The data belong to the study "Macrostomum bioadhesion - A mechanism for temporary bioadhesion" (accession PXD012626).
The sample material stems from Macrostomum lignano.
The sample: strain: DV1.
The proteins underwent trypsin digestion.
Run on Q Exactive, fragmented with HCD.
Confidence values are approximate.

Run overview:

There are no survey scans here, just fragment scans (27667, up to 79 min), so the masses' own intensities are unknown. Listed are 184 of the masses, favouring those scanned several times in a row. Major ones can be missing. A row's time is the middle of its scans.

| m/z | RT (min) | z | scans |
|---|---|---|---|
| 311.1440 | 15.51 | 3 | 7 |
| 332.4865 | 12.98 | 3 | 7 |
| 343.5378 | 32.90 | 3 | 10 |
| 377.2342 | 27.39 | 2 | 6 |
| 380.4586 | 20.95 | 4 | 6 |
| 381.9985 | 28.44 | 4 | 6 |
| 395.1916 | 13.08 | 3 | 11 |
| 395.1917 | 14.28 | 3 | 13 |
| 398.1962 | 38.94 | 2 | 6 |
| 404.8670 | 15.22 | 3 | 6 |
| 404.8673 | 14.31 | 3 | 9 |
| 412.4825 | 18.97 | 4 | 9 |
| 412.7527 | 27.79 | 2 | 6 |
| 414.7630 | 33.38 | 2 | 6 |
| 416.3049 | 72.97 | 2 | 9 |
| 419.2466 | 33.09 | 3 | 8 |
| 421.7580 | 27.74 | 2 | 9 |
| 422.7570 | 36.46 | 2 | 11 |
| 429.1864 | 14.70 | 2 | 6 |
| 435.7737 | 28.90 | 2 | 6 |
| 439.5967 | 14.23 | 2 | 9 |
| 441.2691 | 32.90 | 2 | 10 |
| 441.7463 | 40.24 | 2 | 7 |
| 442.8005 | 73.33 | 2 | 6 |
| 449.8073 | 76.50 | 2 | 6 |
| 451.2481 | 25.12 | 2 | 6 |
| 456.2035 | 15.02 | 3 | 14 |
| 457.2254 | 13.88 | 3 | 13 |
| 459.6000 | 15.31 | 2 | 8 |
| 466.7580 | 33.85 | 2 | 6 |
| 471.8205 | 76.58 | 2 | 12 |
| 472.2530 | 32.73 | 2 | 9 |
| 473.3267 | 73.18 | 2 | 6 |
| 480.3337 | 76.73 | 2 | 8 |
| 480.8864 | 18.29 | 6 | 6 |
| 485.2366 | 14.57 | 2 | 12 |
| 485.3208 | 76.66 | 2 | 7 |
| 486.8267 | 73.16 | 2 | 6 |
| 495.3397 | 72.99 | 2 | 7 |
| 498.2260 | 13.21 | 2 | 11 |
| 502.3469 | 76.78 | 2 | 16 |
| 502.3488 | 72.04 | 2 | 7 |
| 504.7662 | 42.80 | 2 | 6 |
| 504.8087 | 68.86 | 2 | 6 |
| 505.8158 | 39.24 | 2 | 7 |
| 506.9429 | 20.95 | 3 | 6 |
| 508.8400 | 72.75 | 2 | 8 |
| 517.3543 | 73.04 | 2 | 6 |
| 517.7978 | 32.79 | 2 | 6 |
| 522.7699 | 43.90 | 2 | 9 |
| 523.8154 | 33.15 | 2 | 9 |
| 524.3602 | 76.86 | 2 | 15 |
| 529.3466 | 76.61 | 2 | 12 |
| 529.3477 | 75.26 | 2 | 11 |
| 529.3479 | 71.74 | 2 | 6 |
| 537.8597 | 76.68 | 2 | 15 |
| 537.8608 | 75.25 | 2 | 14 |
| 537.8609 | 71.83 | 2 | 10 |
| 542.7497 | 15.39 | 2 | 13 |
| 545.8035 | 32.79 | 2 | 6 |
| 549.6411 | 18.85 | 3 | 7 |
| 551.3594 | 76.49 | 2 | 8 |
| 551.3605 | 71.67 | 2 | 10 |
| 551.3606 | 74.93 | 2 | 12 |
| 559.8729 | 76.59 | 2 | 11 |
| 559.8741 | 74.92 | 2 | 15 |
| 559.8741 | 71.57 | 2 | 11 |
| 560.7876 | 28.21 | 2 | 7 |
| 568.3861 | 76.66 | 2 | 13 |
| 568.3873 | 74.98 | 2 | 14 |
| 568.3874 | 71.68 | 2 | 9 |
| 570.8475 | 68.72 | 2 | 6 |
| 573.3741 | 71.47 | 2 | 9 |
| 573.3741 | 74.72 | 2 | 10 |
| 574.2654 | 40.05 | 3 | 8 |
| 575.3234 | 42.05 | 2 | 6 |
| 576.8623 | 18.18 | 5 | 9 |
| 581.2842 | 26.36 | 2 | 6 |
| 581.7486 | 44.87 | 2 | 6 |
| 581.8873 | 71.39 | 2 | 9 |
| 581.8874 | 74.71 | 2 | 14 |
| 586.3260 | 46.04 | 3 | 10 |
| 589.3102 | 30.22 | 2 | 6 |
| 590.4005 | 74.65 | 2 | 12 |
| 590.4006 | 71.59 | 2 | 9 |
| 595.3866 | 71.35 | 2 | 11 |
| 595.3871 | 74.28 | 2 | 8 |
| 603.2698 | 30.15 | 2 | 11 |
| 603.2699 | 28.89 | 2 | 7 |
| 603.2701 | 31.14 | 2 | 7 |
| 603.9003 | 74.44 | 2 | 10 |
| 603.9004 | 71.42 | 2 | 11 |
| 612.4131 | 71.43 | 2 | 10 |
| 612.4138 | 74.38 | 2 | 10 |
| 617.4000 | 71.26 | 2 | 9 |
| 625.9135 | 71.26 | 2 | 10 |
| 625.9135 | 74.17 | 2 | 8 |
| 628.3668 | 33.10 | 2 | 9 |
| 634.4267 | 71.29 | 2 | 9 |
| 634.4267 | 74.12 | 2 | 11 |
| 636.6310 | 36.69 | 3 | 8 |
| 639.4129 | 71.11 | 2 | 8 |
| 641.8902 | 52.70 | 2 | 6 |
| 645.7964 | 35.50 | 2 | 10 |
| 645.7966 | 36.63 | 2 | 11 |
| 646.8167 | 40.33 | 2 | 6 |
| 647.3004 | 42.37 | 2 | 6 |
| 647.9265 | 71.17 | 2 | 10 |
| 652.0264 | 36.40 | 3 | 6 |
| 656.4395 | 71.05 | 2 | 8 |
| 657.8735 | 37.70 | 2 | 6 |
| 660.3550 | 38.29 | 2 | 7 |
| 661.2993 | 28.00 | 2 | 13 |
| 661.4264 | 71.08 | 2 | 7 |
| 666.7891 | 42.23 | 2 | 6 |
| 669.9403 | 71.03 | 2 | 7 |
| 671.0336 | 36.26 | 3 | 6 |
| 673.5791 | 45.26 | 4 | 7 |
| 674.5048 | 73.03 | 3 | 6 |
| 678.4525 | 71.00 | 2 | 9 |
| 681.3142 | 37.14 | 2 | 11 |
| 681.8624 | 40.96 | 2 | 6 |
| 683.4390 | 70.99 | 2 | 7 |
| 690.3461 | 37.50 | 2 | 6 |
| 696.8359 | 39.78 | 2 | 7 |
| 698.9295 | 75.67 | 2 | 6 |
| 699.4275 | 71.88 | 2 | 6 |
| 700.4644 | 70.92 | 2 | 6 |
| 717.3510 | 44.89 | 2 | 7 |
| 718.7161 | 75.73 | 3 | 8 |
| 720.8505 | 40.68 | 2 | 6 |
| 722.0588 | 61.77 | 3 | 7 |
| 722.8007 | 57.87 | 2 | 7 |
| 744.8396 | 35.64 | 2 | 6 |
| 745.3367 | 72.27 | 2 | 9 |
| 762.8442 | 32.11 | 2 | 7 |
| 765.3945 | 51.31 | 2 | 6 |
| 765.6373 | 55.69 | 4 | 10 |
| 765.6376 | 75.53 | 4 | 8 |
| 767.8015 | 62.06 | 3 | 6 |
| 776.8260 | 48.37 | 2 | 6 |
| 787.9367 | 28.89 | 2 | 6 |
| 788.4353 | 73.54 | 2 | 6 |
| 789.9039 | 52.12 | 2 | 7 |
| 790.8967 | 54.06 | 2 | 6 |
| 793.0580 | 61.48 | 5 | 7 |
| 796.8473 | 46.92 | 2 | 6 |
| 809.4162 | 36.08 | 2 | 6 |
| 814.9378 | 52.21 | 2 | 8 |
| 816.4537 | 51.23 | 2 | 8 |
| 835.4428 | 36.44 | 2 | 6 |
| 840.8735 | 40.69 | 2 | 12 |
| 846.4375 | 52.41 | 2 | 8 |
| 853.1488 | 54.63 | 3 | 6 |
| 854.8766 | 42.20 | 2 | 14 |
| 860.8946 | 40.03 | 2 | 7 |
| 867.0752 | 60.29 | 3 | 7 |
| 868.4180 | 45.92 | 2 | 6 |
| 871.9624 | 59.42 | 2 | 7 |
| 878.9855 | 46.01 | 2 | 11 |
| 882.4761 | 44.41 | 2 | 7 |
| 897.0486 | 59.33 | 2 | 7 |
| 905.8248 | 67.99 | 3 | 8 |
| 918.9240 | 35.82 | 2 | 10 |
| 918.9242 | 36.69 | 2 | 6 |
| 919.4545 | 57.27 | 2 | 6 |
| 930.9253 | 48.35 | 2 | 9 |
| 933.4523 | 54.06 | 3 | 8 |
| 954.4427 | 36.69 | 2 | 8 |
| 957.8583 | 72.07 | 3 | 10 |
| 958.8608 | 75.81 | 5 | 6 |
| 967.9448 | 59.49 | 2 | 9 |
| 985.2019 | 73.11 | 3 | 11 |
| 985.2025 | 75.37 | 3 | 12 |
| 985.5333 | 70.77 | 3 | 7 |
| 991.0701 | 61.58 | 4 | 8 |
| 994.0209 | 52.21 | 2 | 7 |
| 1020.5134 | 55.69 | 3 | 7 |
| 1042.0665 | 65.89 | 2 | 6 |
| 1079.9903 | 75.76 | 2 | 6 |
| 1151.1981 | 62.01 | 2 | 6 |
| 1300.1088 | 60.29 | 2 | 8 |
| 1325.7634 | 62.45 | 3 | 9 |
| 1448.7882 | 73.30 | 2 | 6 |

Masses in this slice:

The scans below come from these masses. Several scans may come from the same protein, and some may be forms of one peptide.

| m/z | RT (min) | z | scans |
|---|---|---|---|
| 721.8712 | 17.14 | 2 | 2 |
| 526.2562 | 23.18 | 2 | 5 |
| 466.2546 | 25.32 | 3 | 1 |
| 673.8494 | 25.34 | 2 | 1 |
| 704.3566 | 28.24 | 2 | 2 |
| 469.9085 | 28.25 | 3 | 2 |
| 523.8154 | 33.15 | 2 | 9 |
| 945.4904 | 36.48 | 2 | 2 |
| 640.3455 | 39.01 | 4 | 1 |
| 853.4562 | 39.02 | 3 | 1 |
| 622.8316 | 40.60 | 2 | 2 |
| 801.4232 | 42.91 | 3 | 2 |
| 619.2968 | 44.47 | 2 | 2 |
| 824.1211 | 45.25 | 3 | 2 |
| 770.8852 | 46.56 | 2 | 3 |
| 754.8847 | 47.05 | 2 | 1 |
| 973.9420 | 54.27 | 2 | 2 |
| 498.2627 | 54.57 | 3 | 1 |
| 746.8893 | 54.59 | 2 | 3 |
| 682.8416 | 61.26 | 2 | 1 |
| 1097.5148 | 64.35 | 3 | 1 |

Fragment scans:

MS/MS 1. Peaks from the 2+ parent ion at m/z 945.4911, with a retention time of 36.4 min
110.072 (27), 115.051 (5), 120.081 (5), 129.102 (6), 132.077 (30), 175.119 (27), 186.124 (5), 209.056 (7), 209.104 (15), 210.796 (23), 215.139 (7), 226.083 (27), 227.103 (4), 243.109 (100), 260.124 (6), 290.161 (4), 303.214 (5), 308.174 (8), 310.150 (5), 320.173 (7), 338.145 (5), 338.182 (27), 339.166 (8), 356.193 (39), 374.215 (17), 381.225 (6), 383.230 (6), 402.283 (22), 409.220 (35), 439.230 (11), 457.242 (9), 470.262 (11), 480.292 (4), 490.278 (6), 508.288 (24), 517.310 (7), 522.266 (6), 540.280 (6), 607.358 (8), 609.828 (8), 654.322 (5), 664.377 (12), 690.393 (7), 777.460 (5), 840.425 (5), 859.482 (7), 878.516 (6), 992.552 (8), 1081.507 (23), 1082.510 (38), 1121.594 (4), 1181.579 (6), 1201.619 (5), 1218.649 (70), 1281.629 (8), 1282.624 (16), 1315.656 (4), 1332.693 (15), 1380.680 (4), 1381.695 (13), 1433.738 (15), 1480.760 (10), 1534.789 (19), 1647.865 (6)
Assignments:
Imm-F 120.081
y1 175.119
internal LT 215.139
b2-NH3 226.083
internal PE 227.103
b2 243.109
y2 303.214
b3-H2O 338.182
b3-NH3 339.166
b3 356.193
y3 402.283
b4-H2O 439.230
b4 457.242
y4 517.310
b5-H2O 540.280
y10++ 609.828
b6-H2O 654.322
y5 664.377
y6 777.460
y7 878.516
y8 992.552
y9 1121.594
y10-NH3 1201.619
y10 1218.649
y11-NH3 1315.656
y11 1332.693
y12 1433.738
y13 1534.789
y14 1647.865
Candidate: NQLTTNPENTIFDVKR
Assignment confidence: confident, 99%
From: BiP (A0A1I8H5I1)

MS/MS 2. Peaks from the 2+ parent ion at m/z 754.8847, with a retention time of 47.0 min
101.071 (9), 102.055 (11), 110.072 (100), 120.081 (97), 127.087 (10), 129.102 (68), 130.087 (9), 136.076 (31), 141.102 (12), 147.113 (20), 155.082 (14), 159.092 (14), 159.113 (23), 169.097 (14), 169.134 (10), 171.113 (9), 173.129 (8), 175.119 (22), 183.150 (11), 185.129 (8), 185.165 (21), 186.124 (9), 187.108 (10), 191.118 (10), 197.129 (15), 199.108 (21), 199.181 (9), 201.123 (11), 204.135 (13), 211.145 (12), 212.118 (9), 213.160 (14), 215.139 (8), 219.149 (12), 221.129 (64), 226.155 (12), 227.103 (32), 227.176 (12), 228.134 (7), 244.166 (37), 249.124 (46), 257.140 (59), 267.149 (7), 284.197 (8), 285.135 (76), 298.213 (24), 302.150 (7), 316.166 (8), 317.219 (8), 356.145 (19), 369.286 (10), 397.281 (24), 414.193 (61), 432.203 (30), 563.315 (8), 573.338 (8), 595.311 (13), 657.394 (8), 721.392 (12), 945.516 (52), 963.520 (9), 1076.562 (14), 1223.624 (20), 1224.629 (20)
Assignments:
Imm-E 102.055
Imm-F 120.081
y1-H2O 129.102
y1-NH3 130.087
y1 147.113
y2-H2O 186.124
y2-NH3 187.108
y2 204.135
a2 221.129
b2 249.124
b3-H2O 302.150
internal FAP 316.166
y3 317.219
internal PEE 356.145
y11-CH4SO++ 563.315
y11++ 595.311
y7-CH4SO 657.394
y7 721.392
y9-H2O 945.516
y9 963.520
Candidate: TFAPEEISAM[+15.9949]VLGK
Assignment confidence: confident, 99%
From: BiP (A0A1I8H5I1)

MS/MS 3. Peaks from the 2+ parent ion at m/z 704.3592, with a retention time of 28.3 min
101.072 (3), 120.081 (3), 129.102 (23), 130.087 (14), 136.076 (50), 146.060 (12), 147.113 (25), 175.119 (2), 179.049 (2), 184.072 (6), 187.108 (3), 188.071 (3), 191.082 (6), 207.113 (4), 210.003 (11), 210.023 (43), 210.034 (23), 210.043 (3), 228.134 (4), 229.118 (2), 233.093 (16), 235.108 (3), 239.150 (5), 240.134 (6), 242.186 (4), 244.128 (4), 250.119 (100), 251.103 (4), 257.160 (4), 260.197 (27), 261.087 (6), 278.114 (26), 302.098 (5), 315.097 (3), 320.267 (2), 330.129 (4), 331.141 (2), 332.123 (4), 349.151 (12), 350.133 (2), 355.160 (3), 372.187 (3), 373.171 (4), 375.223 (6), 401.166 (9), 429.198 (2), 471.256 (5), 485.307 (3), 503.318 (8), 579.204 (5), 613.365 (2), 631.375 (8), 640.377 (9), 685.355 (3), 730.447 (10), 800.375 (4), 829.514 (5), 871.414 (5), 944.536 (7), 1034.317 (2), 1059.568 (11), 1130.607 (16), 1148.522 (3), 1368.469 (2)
Assignments:
Imm-Q 101.072
y1-H2O 129.102
y1-NH3 130.087
Imm-Y 136.076
y1 147.113
internal YA-CO 207.113
internal VQ 228.134
internal DI 229.118
internal YA 235.108
y2-H2O 242.186
internal KD 244.128
a2 250.119
internal QK 257.160
y2 260.197
b2-NH3 261.087
b2 278.114
internal ADD 302.098
internal DDV 330.129
b3-H2O 331.141
b3-NH3 332.123
b3 349.151
internal YAD 350.133
internal QKD 372.187
y3 375.223
internal ADDV 401.166
internal DDVV 429.198
internal VQKD 471.256
y4-H2O 485.307
y4 503.318
b5 579.204
y5-H2O 613.365
y5 631.375
y6 730.447
y7 829.514
y8 944.536
y9 1059.568
y10 1130.607
b10 1148.522
Candidate: NYADDVVQKDIK
Assignment confidence: confident, 99%
From: BiP (A0A1I8H5I1)

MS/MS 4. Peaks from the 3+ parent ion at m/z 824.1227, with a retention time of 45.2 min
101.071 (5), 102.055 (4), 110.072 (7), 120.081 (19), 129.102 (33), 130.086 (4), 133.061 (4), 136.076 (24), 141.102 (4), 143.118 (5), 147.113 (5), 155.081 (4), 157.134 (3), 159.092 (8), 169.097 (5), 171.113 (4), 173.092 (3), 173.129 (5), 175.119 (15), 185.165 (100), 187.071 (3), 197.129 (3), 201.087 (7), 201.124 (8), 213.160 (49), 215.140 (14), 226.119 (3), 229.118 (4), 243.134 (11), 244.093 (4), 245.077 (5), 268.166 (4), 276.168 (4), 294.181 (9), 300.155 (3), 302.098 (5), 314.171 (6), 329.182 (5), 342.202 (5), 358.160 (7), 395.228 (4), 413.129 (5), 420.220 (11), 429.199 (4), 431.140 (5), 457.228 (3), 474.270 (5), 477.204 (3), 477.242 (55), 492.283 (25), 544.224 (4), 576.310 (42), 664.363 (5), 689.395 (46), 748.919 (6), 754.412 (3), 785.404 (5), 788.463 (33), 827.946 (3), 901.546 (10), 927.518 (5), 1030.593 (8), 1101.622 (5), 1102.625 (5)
Assignments:
Imm-E 102.055
internal AE-CO 173.092
y1 175.119
a2 185.165
internal DA 187.071
internal AE 201.087
internal DL-CO 201.124
b2 213.160
internal LE-CO 215.140
internal DL 229.118
internal LE 243.134
internal ED 245.077
y2 276.168
internal ADL 300.155
internal DAD 302.098
internal IAE 314.171
b3 342.202
internal LED 358.160
y4 420.220
internal LEDA 429.199
internal EDAD 431.140
b4 457.228
y5 477.242
y6 576.310
y7 689.395
b14++ 785.404
y8 788.463
y9 901.546
y10 1030.593
y11 1101.622
y11 iso1 1102.625
Candidate: VLEDADLKKEDIAEIVLVGGSTR
Assignment confidence: fairly confident, 90%
From: BiP (A0A1I8H5I1)

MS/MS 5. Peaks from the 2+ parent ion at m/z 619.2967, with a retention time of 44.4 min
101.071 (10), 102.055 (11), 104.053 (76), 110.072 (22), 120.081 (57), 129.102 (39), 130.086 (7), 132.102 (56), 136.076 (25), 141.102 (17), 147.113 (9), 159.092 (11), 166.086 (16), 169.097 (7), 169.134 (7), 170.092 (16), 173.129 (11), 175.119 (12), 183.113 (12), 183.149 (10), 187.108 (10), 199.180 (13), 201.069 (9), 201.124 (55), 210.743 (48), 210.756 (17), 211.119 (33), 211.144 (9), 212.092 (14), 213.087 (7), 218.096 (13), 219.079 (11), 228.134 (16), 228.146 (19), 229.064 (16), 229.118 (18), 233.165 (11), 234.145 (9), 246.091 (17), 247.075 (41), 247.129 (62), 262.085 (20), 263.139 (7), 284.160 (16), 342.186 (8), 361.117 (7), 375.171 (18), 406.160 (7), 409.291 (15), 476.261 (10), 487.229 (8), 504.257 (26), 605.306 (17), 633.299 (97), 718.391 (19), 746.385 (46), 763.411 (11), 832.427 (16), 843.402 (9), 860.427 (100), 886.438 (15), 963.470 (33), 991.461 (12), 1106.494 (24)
Assignments:
Imm-E 102.055
Imm-M 104.053
Imm-F 120.081
y1 132.102
b2-NH3 211.119
internal NM-CO 218.096
internal MD-CO 219.079
internal LN 228.134
b2 228.146
y2-H2O 229.118
internal NM 246.091
internal MD 247.075
y2 247.129
internal NMD 361.117
internal FEE 406.160
a4 476.261
b4-NH3 487.229
b4 504.257
a5 605.306
b5 633.299
a6 718.391
b6 746.385
a7 832.427
b7-NH3 843.402
b7 860.427
a8 963.470
b8 991.461
b9 1106.494
Candidate: ARFEELNMDL
Assignment confidence: confident, 99%
From: BiP (A0A1I8H5I1)

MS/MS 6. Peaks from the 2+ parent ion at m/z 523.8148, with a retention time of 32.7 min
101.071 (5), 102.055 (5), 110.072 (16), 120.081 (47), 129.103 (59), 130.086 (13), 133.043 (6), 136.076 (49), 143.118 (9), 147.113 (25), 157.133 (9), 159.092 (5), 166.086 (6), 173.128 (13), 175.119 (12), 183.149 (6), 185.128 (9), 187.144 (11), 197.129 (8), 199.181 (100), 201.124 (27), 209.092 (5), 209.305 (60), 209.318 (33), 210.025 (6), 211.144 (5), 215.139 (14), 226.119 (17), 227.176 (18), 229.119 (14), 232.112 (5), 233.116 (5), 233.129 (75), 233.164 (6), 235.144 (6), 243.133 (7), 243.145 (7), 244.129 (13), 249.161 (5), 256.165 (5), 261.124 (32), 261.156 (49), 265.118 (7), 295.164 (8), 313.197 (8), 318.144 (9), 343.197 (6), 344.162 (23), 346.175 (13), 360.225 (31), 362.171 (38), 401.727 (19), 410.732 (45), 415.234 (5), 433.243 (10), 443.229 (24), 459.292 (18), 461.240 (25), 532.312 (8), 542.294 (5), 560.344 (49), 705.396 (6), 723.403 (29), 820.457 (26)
Assignments:
y1-H2O 129.103
y1-NH3 130.086
Imm-Y 136.076
y1 147.113
a2 199.181
b2 227.176
y2-H2O 243.145
y2-NH3 244.129
y2 261.156
y3-NH3 343.197
internal PYT-H2O 344.162
y3 360.225
internal PYT 362.171
y7-H2O++ 401.727
y7++ 410.732
y4 459.292
internal PYTV 461.240
y5 560.344
y6-H2O 705.396
y6 723.403
y7 820.457
Candidate: LLPYTVVNK
Assignment confidence: confident, 99%
From: BiP (A0A1I8H5I1)

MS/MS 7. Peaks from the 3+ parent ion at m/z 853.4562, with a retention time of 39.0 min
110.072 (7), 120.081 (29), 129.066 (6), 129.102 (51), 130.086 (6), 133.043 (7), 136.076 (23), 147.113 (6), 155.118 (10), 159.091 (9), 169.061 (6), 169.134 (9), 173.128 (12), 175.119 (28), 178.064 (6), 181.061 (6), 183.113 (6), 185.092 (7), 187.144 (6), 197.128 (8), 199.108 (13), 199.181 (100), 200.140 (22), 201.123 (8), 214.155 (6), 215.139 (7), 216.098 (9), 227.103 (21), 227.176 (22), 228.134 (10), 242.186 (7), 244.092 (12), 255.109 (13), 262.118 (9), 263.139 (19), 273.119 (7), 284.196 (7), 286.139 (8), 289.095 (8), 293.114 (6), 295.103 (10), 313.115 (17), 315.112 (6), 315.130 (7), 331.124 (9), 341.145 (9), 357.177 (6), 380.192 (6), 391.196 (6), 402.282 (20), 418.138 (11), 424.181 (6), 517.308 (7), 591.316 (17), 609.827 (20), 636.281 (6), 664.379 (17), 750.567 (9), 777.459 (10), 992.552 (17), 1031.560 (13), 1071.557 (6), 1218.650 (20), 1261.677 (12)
Compared with scan 1, the neutral mass is about 668.38 Da heavier. Recurring here: scan 1's y1, y3, y4, y5, y6, y8, y10 and y10++.
Assignments:
Imm-F 120.081
y1 175.119
a2 199.181
b2 227.176
internal GDA 244.092
b3 284.196
internal IGD 286.139
internal GDAA 315.130
internal NPE 341.145
internal IGDA 357.177
y3 402.282
y4 517.308
y10++ 609.827
y5 664.379
y6 777.459
y8 992.552
y19-H2O++ 1071.557
y10 1218.650
Candidate: LIGDAAKNQLTTNPENTIFDVKR
Assignment confidence: fairly confident, 90%
From: BiP (A0A1I8H5I1)

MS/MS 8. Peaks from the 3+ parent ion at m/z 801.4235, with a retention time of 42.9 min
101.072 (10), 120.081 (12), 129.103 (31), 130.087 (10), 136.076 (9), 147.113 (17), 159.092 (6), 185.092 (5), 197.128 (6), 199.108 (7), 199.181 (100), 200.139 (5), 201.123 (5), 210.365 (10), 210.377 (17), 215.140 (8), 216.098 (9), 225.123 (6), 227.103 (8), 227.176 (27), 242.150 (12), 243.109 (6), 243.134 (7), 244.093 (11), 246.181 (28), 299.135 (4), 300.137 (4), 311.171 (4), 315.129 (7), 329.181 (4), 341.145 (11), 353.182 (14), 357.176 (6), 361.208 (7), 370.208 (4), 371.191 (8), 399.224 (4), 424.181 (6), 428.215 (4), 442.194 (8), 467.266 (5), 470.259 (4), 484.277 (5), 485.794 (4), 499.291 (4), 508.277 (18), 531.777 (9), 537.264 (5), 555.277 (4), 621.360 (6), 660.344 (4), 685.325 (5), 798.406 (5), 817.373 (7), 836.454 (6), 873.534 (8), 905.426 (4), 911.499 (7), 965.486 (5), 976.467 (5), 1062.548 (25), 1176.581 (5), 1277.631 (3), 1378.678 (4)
Compared with scan 7, this peptide measures about 156.10 Da lighter. Recurring here: scan 7's b2. Moved by the same mass: scan 7's y3 to 246.181 (y2 here), y4 to 361.208 (y3 here), y5 to 508.277 (y4 here), y6 to 621.360 (y5 here), y8 to 836.454 (y7 here).
Assignments:
Imm-Q 101.072
Imm-F 120.081
y1-H2O 129.103
y1-NH3 130.087
y1 147.113
internal LT-H2O 197.128
internal PE-CO 199.108
a2 199.181
internal AK 200.139
internal LT 215.140
internal TN 216.098
internal PE 227.103
b2 227.176
internal QL 242.150
internal NQ 243.109
internal EN 244.093
y2 246.181
internal NTI-H2O 311.171
internal GDAA 315.129
internal NTI 329.181
internal NPE 341.145
internal IGDA 357.176
y3 361.208
b4 399.224
internal TNPE 442.194
b5 470.259
y4 508.277
y9++ 531.777
internal PENTI 555.277
y5 621.360
y7 836.454
b9 911.499
y8 965.486
y9 1062.548
y10 1176.581
y11 1277.631
y12 1378.678
Candidate: LIGDAAKNQLTTNPENTIFDVK
Assignment confidence: confident, 99%
From: BiP (A0A1I8H5I1)

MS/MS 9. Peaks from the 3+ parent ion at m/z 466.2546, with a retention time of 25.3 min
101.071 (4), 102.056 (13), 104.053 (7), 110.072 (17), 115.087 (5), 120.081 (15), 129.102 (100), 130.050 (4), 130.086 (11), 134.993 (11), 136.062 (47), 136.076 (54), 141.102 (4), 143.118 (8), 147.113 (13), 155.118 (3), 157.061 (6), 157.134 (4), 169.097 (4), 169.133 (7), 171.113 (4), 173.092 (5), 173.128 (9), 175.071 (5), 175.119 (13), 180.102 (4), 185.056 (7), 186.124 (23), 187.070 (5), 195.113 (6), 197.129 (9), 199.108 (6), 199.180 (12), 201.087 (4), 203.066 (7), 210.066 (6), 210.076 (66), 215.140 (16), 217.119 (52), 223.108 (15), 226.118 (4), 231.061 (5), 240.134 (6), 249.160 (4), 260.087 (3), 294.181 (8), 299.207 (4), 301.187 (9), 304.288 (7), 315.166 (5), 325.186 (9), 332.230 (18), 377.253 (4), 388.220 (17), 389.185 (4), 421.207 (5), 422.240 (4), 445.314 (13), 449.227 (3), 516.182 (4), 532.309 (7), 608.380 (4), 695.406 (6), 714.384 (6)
Assignments:
Imm-E 102.056
Imm-M 104.053
y1-H2O 129.102
y1-NH3 130.086
Imm-Y 136.076
y1 147.113
y3 332.230
b3 389.185
y4 445.314
y5 608.380
y6 695.406
Candidate: MKEIAESYLGKK
Assignment confidence: confident, 99%
From: BiP (A0A1I8H5I1)

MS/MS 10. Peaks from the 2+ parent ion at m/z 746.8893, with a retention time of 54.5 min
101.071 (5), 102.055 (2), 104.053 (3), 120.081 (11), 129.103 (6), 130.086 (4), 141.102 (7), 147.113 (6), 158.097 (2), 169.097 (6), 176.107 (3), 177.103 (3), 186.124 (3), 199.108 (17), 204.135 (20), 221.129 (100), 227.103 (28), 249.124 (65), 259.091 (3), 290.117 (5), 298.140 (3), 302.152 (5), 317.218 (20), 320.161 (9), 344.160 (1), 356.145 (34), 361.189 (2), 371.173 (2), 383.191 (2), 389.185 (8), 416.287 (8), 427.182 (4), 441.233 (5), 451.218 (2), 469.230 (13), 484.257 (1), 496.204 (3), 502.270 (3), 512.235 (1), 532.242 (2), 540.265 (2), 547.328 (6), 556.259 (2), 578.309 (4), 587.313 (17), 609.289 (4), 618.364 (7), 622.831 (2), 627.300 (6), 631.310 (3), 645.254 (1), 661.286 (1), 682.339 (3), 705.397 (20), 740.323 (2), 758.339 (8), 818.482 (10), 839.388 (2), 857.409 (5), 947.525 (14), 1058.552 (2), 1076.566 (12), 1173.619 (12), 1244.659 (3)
Against scan 2, the neutral mass is about 15.99 Da lighter. Shared peaks include scan 2's b2, y1, y2 and y3. Shifted by that mass, divided by the ion's charge: that scan's y7 to 705.397, y9 to 947.525, y11++ to 587.313.
Assignments:
Imm-E 102.055
Imm-M 104.053
Imm-F 120.081
y1-H2O 129.103
y1-NH3 130.086
internal AP-CO 141.102
y1 147.113
internal AP 169.097
y2-H2O 186.124
internal PE-CO 199.108
y2 204.135
a2 221.129
internal PE 227.103
b2 249.124
internal EE 259.091
internal SAM 290.117
internal APE 298.140
b3-H2O 302.152
y3 317.218
b3 320.161
internal PEE 356.145
internal SAMV 389.185
y4 416.287
internal APEE 427.182
internal PEEI 469.230
y5 547.328
internal PEEIS 556.259
y11-H2O++ 578.309
y11++ 587.313
y6 618.364
y12++ 622.831
internal PEEISA 627.300
y7 705.397
y8 818.482
b8-H2O 857.409
y9 947.525
y10-H2O 1058.552
y10 1076.566
y11 1173.619
y12 1244.659
Candidate: TFAPEEISAMVLGK
Assignment confidence: confident, 99%
From: BiP (A0A1I8H5I1)

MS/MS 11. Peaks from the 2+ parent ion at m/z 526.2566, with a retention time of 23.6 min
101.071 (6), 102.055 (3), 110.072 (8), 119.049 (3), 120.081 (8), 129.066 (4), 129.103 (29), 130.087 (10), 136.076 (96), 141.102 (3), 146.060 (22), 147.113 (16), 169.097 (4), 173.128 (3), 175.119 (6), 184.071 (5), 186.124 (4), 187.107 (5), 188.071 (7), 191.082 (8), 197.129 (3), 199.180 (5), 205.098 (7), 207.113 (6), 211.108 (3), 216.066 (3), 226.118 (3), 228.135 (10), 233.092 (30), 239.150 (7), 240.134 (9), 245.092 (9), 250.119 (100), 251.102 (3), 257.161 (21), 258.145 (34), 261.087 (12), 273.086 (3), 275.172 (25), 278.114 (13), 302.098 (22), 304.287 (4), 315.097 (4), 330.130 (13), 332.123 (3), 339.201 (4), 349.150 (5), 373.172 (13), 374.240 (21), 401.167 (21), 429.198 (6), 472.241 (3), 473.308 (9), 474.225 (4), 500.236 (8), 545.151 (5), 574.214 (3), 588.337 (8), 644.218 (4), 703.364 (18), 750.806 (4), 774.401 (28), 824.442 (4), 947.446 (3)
Against scan 3, the neutral mass is about 356.21 Da lighter. Recurring here: scan 3's b2, b3 and y1. Shifted by that mass: that scan's y5 to 275.172 (y2 here), y6 to 374.240 (y3 here), y7 to 473.308 (y4 here), y8 to 588.337 (y5 here), y9 to 703.364 (y6 here).
Assignments:
Imm-Q 101.071
y1-H2O 129.103
y1-NH3 130.087
Imm-Y 136.076
y1 147.113
internal VQ 228.135
a2 250.119
y2-H2O 257.161
y2-NH3 258.145
b2-NH3 261.087
y2 275.172
b2 278.114
internal ADD 302.098
internal DDV 330.130
b3-NH3 332.123
b3 349.150
y3 374.240
internal ADDV 401.167
internal DDVV 429.198
y4 473.308
y5 588.337
y6 703.364
y7 774.401
Candidate: NYADDVVQK
Assignment confidence: confident, 99%
From: BiP (A0A1I8H5I1)

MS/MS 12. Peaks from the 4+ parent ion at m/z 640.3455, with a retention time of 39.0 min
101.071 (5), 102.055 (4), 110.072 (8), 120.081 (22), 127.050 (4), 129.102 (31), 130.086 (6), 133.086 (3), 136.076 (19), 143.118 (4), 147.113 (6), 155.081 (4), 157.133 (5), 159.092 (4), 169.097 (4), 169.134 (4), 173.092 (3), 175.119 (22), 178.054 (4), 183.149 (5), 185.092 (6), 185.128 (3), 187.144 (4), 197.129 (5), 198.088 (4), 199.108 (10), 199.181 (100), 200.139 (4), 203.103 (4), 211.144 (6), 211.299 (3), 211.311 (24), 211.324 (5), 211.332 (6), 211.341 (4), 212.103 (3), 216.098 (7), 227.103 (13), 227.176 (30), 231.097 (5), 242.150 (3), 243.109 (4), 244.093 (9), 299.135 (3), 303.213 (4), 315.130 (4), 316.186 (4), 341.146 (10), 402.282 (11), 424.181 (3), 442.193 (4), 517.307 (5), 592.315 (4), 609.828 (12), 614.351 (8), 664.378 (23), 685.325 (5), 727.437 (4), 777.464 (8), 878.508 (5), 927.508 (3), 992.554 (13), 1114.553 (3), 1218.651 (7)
Same neutral mass as scan 7, in a different charge state and at about the same time. Shared peaks include scan 7's y1, y3, y4, y5, y6, y8, y10 and y10++.
Assignments:
Imm-Q 101.071
Imm-E 102.055
Imm-F 120.081
y1 175.119
internal TT-H2O 185.092
internal TN-H2O 198.088
internal PE-CO 199.108
a2 199.181
internal AK 200.139
internal TT 203.103
internal NP 212.103
internal TN 216.098
internal PE 227.103
b2 227.176
internal QL 242.150
internal NQ 243.109
internal EN 244.093
y2 303.213
internal GDAA 315.130
internal LTT 316.186
internal NPE 341.146
y3 402.282
internal TNPE 442.193
y4 517.307
y10++ 609.828
y5 664.378
y6 777.464
y7 878.508
y8 992.554
y10 1218.651
Candidate: LIGDAAKNQLTTNPENTIFDVKR
Assignment confidence: fairly confident, 90%
From: BiP (A0A1I8H5I1)

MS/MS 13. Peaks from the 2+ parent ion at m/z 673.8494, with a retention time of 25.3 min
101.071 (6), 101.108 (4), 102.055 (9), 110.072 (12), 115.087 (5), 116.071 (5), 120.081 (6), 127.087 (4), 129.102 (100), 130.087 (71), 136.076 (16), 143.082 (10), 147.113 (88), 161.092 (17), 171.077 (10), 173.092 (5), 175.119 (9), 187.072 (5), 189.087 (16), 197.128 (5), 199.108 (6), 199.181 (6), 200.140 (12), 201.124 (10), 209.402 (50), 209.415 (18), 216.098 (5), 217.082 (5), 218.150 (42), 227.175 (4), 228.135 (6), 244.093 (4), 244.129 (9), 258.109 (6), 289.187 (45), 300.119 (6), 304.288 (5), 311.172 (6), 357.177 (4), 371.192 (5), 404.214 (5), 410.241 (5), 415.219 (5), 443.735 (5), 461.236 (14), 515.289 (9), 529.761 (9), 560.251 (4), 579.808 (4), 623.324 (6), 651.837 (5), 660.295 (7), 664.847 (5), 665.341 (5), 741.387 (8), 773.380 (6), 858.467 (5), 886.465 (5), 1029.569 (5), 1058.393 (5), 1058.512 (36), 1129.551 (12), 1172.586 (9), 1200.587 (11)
Assignments:
Imm-K 101.108
Imm-E 102.055
internal AA-CO 115.087
y1-H2O 129.102
y1-NH3 130.087
internal AA 143.082
y1 147.113
a2 161.092
b2-H2O 171.077
internal EG 187.072
b2 189.087
internal LI-CO 199.181
y2-H2O 200.140
y2-NH3 201.124
internal SE 217.082
y2 218.150
internal LI 227.175
internal GDA 244.093
internal DAA 258.109
y3 289.187
b3-H2O 300.119
internal IGDA 357.177
y4 404.214
b8++ 443.735
y5 461.236
y10++ 515.289
b10++ 529.761
y11++ 579.808
y12++ 623.324
b6 660.295
precursor-H2O++ 664.847
precursor-NH3++ 665.341
b7 773.380
a8 858.467
b8 886.465
y10 1029.569
b10 1058.512
b11 1129.551
a12 1172.586
b12 1200.587
Candidate: TSEGERLIGDAAK
Assignment confidence: confident, 99%
From: BiP (A0A1I8H5I1)

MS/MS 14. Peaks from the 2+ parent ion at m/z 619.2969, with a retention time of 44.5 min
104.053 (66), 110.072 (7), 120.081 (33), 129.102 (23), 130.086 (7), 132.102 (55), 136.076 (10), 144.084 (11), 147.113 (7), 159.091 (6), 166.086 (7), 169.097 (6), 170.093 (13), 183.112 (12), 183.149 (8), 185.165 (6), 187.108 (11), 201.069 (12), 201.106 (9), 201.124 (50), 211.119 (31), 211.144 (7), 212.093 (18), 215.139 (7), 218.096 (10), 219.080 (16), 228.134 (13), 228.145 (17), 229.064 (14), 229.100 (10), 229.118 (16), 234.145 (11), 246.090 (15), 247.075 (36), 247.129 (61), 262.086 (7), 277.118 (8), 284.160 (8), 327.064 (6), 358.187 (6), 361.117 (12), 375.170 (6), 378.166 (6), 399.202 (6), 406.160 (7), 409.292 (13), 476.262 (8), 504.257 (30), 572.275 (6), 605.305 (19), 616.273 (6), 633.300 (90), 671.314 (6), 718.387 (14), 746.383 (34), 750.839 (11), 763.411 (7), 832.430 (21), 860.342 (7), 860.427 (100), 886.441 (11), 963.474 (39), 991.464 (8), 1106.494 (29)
Same precursor as scan 5 and at about the same time. The peaks in common include that scan's b4, b5, b6, b7, b8, b9, y1 and y2.
Assignments:
Imm-M 104.053
Imm-F 120.081
y1 132.102
b2-NH3 211.119
internal NM-CO 218.096
internal MD-CO 219.080
internal LN 228.134
b2 228.145
y2-H2O 229.118
internal NM 246.090
internal MD 247.075
y2 247.129
internal FE 277.118
b3-NH3 358.187
internal NMD 361.117
y3 378.166
internal FEE 406.160
a4 476.262
b4 504.257
a5 605.305
b5-NH3 616.273
b5 633.300
a6 718.387
b6 746.383
a7 832.430
b7 860.427
a8 963.474
b8 991.464
b9 1106.494
Candidate: ARFEELNMDL
Assignment confidence: confident, 99%
From: BiP (A0A1I8H5I1)

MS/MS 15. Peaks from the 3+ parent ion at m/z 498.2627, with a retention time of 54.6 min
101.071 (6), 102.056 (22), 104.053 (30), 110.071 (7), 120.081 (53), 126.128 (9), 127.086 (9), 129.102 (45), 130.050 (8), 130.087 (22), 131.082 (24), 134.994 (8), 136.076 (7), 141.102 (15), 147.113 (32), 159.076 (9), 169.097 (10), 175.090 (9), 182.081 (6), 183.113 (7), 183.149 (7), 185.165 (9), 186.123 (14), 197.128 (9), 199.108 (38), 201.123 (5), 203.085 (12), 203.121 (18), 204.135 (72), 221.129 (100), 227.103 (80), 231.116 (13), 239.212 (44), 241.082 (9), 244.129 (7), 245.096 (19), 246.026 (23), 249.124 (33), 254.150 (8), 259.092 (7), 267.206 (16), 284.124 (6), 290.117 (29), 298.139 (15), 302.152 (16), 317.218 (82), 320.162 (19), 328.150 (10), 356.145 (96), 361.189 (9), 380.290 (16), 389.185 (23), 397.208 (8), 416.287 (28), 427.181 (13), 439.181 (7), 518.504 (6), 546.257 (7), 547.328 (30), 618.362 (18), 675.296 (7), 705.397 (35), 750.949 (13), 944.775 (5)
Same neutral mass as scan 10, at another charge and at about the same time. Recurring here: that scan's b3, y1, y2, y3, y4, y5, y6 and y7.
Assignments:
Imm-E 102.056
Imm-M 104.053
Imm-F 120.081
y1-H2O 129.102
y1-NH3 130.087
internal SA-CO 131.082
internal AP-CO 141.102
y1 147.113
internal SA 159.076
internal AP 169.097
internal AM-CO 175.090
internal IS-H2O 183.113
y2-H2O 186.123
internal PE-CO 199.108
internal IS 201.123
internal AM 203.085
y2 204.135
a2 221.129
internal PE 227.103
b2-H2O 231.116
internal EE-H2O 241.082
b2 249.124
internal EE 259.092
internal SAM 290.117
internal APE 298.139
b3-H2O 302.152
y3 317.218
b3 320.162
internal PEE 356.145
internal SAMV 389.185
y4 416.287
internal APEE 427.181
b5 546.257
y5 547.328
y6 618.362
b6 675.296
y7 705.397
Candidate: TFAPEEISAMVLGK
Assignment confidence: confident, 99%
From: BiP (A0A1I8H5I1)

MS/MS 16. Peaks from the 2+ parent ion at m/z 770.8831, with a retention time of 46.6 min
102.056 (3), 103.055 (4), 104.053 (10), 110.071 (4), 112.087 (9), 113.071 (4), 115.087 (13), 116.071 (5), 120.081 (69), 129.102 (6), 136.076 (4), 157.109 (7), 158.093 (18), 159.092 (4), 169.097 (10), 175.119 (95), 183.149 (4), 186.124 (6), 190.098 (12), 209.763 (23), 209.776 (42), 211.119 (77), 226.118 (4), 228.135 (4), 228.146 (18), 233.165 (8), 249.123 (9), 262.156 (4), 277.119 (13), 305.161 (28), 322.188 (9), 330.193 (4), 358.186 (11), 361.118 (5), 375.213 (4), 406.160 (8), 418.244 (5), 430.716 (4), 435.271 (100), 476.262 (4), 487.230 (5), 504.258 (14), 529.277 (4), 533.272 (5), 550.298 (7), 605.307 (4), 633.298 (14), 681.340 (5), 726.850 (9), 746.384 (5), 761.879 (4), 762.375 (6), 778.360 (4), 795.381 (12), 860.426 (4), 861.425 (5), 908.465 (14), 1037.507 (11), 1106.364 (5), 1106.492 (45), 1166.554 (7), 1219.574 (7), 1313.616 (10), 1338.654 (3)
Against scan 14, this peptide measures about 303.17 Da heavier. Shared peaks include scan 14's b2, b4, b5, b6, b7 and b9. Moved by the same mass: that scan's y1 to 435.271 (y3 here), y2 to 550.298 (y4 here), y3 to 681.340 (y5 here).
Assignments:
Imm-E 102.056
Imm-M 104.053
Imm-R-NH3 112.087
Imm-F 120.081
y1-H2O 157.109
y1-NH3 158.093
y1 175.119
b2-NH3 211.119
internal LN 228.135
b2 228.146
internal FE-CO 249.123
internal FE 277.119
y2-NH3 305.161
y2 322.188
b3-NH3 358.186
internal NMD 361.118
b3 375.213
internal FEE 406.160
y3-NH3 418.244
b7++ 430.716
y3 435.271
a4 476.262
b4-NH3 487.230
b4 504.258
y4-NH3 533.272
y4 550.298
a5 605.307
b5 633.298
y5 681.340
y11-NH3++ 726.850
b6 746.384
precursor-H2O++ 761.879
precursor-NH3++ 762.375
y6-NH3 778.360
y6 795.381
b7 860.426
y7 908.465
y8 1037.507
b9 1106.492
y9 1166.554
b10 1219.574
y10 1313.616
Candidate: ARFEELNMDLFR
Assignment confidence: confident, 99%
From: BiP (A0A1I8H5I1)

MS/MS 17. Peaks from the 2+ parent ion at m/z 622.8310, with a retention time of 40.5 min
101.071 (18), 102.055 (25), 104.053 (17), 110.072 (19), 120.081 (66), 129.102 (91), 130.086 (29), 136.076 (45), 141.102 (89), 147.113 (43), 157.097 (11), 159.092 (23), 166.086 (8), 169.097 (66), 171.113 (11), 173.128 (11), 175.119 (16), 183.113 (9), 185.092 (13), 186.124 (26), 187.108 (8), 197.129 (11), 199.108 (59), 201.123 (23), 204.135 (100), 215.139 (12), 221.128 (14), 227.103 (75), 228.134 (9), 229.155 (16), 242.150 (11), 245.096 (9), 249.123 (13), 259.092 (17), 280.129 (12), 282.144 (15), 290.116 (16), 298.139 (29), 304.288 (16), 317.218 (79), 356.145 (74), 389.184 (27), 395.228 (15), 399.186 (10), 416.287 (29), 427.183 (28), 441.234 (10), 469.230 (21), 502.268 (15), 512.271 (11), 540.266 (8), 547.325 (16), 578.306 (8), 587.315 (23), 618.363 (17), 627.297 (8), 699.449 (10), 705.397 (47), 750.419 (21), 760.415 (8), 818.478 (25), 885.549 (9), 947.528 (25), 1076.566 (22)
Against scan 10, the neutral mass is about 248.12 Da lighter. The peaks in common include that scan's y4, y5, y6, y7, y8, y9, y10 and y11++.
Assignments:
Imm-E 102.055
Imm-M 104.053
y1-H2O 129.102
y1-NH3 130.086
a2 141.102
y1 147.113
b2 169.097
internal LG 171.113
internal IS-CO 173.128
internal IS-H2O 183.113
y2-H2O 186.124
y2-NH3 187.108
internal PE-CO 199.108
internal IS 201.123
y2 204.135
internal PE 227.103
internal EE 259.092
b3-H2O 280.129
internal SAM 290.116
b3 298.139
y3 317.218
internal PEE 356.145
internal SAMV 389.184
a4 399.186
y4 416.287
b4 427.183
internal PEEI 469.230
a5 512.271
b5 540.266
y5 547.325
y11-H2O++ 578.306
y11++ 587.315
y6 618.363
b6 627.297
y7 705.397
y8 818.478
y9 947.528
y10 1076.566
Candidate: APEEISAMVLGK
Assignment confidence: confident, 99%
From: BiP (A0A1I8H5I1)

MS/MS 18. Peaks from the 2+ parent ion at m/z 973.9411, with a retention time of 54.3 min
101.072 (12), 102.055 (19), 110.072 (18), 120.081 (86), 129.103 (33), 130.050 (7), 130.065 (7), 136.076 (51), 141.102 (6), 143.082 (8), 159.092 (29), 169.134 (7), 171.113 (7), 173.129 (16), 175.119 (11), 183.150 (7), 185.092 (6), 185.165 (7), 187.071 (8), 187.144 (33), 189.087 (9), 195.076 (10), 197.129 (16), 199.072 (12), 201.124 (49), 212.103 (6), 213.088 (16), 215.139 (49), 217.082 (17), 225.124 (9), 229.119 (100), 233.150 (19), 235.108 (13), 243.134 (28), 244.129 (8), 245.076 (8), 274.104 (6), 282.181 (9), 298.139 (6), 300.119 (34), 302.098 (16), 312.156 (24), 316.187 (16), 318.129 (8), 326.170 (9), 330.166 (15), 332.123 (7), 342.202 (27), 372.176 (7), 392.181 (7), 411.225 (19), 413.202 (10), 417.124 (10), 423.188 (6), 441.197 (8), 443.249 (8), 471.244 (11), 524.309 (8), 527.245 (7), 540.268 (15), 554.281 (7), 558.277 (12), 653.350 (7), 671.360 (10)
Assignments:
y1-H2O 102.055
Imm-F 120.081
Imm-Y 136.076
internal GE 187.071
internal ES-CO 189.087
internal ES-H2O 199.072
a2 201.124
y2-H2O 215.139
internal ES 217.082
internal EI-H2O 225.124
b2 229.119
y2 233.150
internal FS 235.108
internal EI 243.134
internal ED 245.076
internal SET-H2O 300.119
internal DGE 302.098
internal IES-H2O 312.156
y3-H2O 316.187
internal SET 318.129
internal IES 330.166
b3 342.202
internal EIE 372.176
internal LYD 392.181
internal DGED 417.124
a4 443.249
b4 471.244
b5-H2O 540.268
b5 558.277
b6-H2O 653.350
b6 671.360
Candidate: VEIESLYDGEDFSETLT
Assignment confidence: fairly confident, 90%
From: BiP (A0A1I8H5I1)

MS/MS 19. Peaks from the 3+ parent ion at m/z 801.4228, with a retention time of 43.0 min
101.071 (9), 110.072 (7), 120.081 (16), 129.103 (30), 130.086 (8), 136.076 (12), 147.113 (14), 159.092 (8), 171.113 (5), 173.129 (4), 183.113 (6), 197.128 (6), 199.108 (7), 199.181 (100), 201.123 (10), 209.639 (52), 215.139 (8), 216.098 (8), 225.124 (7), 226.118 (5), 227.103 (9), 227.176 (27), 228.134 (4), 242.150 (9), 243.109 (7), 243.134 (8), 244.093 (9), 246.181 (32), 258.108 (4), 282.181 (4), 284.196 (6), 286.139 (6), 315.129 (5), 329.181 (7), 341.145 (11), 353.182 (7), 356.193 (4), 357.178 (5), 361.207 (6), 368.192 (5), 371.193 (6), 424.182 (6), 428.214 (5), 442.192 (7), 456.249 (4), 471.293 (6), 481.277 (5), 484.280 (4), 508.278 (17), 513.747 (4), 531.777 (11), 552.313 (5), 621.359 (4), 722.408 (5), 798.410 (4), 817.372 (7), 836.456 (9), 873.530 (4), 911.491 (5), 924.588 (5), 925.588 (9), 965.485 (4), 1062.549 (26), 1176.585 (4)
The same precursor as scan 8 and at about the same time. The peaks in common include that scan's y3, y4, y5, y7, y8, y9, y9++ and y10.
Assignments:
Imm-Q 101.071
Imm-F 120.081
y1-H2O 129.103
y1-NH3 130.086
y1 147.113
internal IG 171.113
internal LT-H2O 197.128
internal PE-CO 199.108
a2 199.181
internal LT 215.139
internal TN 216.098
internal PE 227.103
b2 227.176
internal QL 242.150
internal NQ 243.109
internal EN 244.093
y2 246.181
internal DAA 258.108
b3 284.196
internal IGD 286.139
internal GDAA 315.129
internal NTI 329.181
internal NPE 341.145
internal NQL 356.193
internal IGDA 357.178
y3 361.207
internal TNPE 442.192
b9++ 456.249
y4 508.278
y9++ 531.777
y5 621.359
y6 722.408
y7 836.456
b9 911.491
y8 965.485
y9 1062.549
y10 1176.585
Candidate: LIGDAAKNQLTTNPENTIFDVK
Assignment confidence: confident, 99%
From: BiP (A0A1I8H5I1)

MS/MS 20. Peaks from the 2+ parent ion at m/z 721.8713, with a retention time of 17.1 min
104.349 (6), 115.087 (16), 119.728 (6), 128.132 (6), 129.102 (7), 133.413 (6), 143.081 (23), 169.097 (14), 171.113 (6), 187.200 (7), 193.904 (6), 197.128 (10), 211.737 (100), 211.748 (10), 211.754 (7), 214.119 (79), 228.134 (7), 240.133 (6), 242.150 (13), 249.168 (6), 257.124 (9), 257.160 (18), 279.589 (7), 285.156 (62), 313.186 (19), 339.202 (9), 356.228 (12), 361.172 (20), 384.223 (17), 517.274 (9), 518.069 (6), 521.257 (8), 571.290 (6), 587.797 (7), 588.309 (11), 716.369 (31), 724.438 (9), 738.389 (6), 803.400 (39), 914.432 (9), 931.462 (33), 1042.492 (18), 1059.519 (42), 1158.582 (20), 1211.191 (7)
Assignments:
a2 115.087
b2 143.081
internal AV 171.113
b3 214.119
internal VQ 228.134
internal AAV 242.150
internal QQ 257.124
a4 257.160
b4 285.156
internal AAAV 313.186
a5 356.228
y4 361.172
b5 384.223
y5 517.274
y11-H2O++ 521.257
y6 588.309
y8 716.369
y9 803.400
y10-NH3 914.432
y10 931.462
y11-NH3 1042.492
y11 1059.519
y12 1158.582
Candidate: AAAAVQQSGAARPTGS
Assignment confidence: confident, 99%
From: Mitochondrial import inner membrane translocase subunit (BOX15_Mlig019112g1, A0A267FYI7)

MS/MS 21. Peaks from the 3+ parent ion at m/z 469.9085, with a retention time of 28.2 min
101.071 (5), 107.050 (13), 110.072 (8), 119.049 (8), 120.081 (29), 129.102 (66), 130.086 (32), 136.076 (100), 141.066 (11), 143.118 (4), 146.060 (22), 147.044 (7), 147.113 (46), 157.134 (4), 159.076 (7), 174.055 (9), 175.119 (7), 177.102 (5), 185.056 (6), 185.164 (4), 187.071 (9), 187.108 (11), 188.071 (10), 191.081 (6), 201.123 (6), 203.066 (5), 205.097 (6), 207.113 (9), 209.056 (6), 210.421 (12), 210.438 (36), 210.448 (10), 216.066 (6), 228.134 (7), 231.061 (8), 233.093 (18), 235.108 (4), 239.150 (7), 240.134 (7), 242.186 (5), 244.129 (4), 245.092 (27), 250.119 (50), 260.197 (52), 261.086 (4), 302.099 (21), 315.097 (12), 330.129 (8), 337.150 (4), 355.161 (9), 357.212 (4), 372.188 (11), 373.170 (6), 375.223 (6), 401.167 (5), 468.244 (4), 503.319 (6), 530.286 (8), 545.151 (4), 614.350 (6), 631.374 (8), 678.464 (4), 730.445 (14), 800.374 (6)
Same neutral mass as scan 3, in a different charge state and at about the same time. The peaks in common include that scan's y1, y2, y3, y4, y5 and y6.
Assignments:
Imm-Q 101.071
y1-H2O 129.102
y1-NH3 130.086
Imm-Y 136.076
y1 147.113
y2-H2O 242.186
a2 250.119
y2 260.197
b2-NH3 261.086
internal ADD 302.099
internal DDV 330.129
y3-H2O 357.212
internal QKD 372.188
y3 375.223
internal ADDV 401.167
y4 503.319
y9++ 530.286
y5-NH3 614.350
y5 631.374
y6 730.445
Candidate: NYADDVVQKDIK
Assignment confidence: confident, 99%
From: BiP (A0A1I8H5I1)

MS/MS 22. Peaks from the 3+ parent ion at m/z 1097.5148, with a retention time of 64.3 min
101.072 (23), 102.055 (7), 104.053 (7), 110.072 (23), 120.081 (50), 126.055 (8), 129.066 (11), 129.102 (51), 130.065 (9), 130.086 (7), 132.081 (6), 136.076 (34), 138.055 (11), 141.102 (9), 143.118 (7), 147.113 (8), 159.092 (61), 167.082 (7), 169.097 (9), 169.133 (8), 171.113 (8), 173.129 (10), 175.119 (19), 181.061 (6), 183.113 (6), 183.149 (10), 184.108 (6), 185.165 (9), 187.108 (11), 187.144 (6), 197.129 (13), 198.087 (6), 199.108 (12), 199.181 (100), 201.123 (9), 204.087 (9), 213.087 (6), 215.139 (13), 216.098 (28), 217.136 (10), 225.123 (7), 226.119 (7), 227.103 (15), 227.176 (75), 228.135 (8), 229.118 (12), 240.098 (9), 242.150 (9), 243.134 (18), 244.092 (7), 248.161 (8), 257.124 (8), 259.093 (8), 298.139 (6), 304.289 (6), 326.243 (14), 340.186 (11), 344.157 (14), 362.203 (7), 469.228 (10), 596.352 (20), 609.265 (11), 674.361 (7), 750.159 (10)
Assignments:
Imm-Q 101.072
Imm-E 102.055
Imm-M 104.053
y1-H2O 129.102
y1-NH3 130.086
Imm-Y 136.076
y1 147.113
a2 199.181
b2 227.176
y2 248.161
b3 326.243
internal SQQ 344.157
y3 362.203
y5 609.265
Candidate: LLVSQQMLEVEMMQDLYN[+0.9840]RVMESC[+57.0215]NTK
Assignment confidence: doubtful, 20%
Other candidates: LLVSQQMLEVEMMQDLYNRVMESC[+57.0215]NTK at M+1 (doubtful, 15%); LLVSQQ[+0.9840]MLEVEMMQDLYNRVMESC[+57.0215]NTK (doubtful, 10%); LLVSQ[+0.9840]QMLEVEMMQDLYNRVMESC[+57.0215]NTK (doubtful, 5%)
Deamidation and a 13C precursor both add about 1 Da.
From: Mitochondrial import inner membrane translocase subunit (BOX15_Mlig019112g1, A0A267FYI7), if the peptide is right

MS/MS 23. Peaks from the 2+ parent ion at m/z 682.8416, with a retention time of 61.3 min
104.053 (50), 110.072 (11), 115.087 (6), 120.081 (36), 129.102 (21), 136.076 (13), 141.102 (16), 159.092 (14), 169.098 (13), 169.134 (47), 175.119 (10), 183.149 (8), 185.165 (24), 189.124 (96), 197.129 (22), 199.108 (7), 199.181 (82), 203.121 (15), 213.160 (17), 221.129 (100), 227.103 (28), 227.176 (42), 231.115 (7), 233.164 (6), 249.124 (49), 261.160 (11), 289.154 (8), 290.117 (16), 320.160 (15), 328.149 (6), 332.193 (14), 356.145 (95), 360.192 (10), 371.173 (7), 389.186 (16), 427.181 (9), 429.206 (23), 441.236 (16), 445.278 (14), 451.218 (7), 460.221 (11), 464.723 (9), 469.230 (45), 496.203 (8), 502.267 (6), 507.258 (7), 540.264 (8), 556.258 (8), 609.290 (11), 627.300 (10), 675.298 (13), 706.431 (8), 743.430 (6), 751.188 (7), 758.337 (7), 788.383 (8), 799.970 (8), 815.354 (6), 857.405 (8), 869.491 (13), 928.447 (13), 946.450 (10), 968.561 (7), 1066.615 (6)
Against scan 10, this peptide measures about 128.10 Da lighter. Shared peaks include scan 10's b2 and b3. Shifted by that mass: that scan's y3 to 189.124 (y2 here).
Assignments:
Imm-M 104.053
Imm-F 120.081
y2 189.124
a2 221.129
b2-H2O 231.115
b2 249.124
internal SAM 290.117
b3 320.160
internal PEE 356.145
internal SAMV 389.186
internal APEE 427.181
internal PEEI 469.230
internal PEEIS 556.258
internal PEEISA 627.300
b6 675.298
b7 788.383
b8-H2O 857.405
b9-H2O 928.447
b9 946.450
Candidate: TFAPEEISAMVLG
Assignment confidence: confident, 99%
From: BiP (A0A1I8H5I1)

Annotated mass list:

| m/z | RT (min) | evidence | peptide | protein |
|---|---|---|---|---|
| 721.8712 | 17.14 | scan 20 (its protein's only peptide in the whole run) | AAAAVQQSGAARPTGS | Mitochondrial import inner membrane translocase subunit (A0A267FYI7) (rests on one peptide) |
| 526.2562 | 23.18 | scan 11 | NYADDVVQK | BiP (A0A1I8H5I1) |
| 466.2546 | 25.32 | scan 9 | MKEIAESYLGKK | BiP (A0A1I8H5I1) |
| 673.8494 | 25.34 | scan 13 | TSEGERLIGDAAK | BiP (A0A1I8H5I1) |
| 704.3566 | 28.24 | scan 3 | NYADDVVQKDIK | BiP (A0A1I8H5I1) |
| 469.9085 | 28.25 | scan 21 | NYADDVVQKDIK | BiP (A0A1I8H5I1) |
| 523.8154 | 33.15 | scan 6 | LLPYTVVNK | BiP (A0A1I8H5I1) |
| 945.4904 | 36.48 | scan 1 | NQLTTNPENTIFDVKR | BiP (A0A1I8H5I1) |
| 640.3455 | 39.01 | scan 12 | LIGDAAKNQLTTNPENTIFDVKR | BiP (A0A1I8H5I1) |
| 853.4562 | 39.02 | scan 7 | LIGDAAKNQLTTNPENTIFDVKR | BiP (A0A1I8H5I1) |
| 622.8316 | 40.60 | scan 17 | APEEISAMVLGK | BiP (A0A1I8H5I1) |
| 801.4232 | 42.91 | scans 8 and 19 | LIGDAAKNQLTTNPENTIFDVK | BiP (A0A1I8H5I1) |
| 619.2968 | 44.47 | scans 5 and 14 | ARFEELNMDL | BiP (A0A1I8H5I1) |
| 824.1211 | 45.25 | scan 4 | VLEDADLKKEDIAEIVLVGGSTR | BiP (A0A1I8H5I1) |
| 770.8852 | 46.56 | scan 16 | ARFEELNMDLFR | BiP (A0A1I8H5I1) |
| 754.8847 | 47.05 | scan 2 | TFAPEEISAM[+15.9949]VLGK | BiP (A0A1I8H5I1) |
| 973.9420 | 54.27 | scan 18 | VEIESLYDGEDFSETLT | BiP (A0A1I8H5I1) |
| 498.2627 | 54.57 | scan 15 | TFAPEEISAMVLGK | BiP (A0A1I8H5I1) |
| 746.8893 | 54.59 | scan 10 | TFAPEEISAMVLGK | BiP (A0A1I8H5I1) |
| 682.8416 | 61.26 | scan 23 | TFAPEEISAMVLG | BiP (A0A1I8H5I1) |
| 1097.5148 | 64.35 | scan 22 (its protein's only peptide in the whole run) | LLVSQQMLEVEMMQDLYN[+0.9840]RVMESC[+57.0215]NTK (only a guess) | Mitochondrial import inner membrane translocase subunit (A0A267FYI7), if the peptide is right (rests on one peptide) |

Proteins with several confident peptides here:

- Scans 1, 2, 3, 4, 5, 6, 7, 8, 9, 10, 11, 12, 13, 14, 15, 16, 17, 18, 19, 21 and 23: 15 peptides of BiP (A0A1I8H5I1). These scans cover residues 89-117, 122-142, 158-183, 326-342, 344-355 and 364-386 of its 679 residues.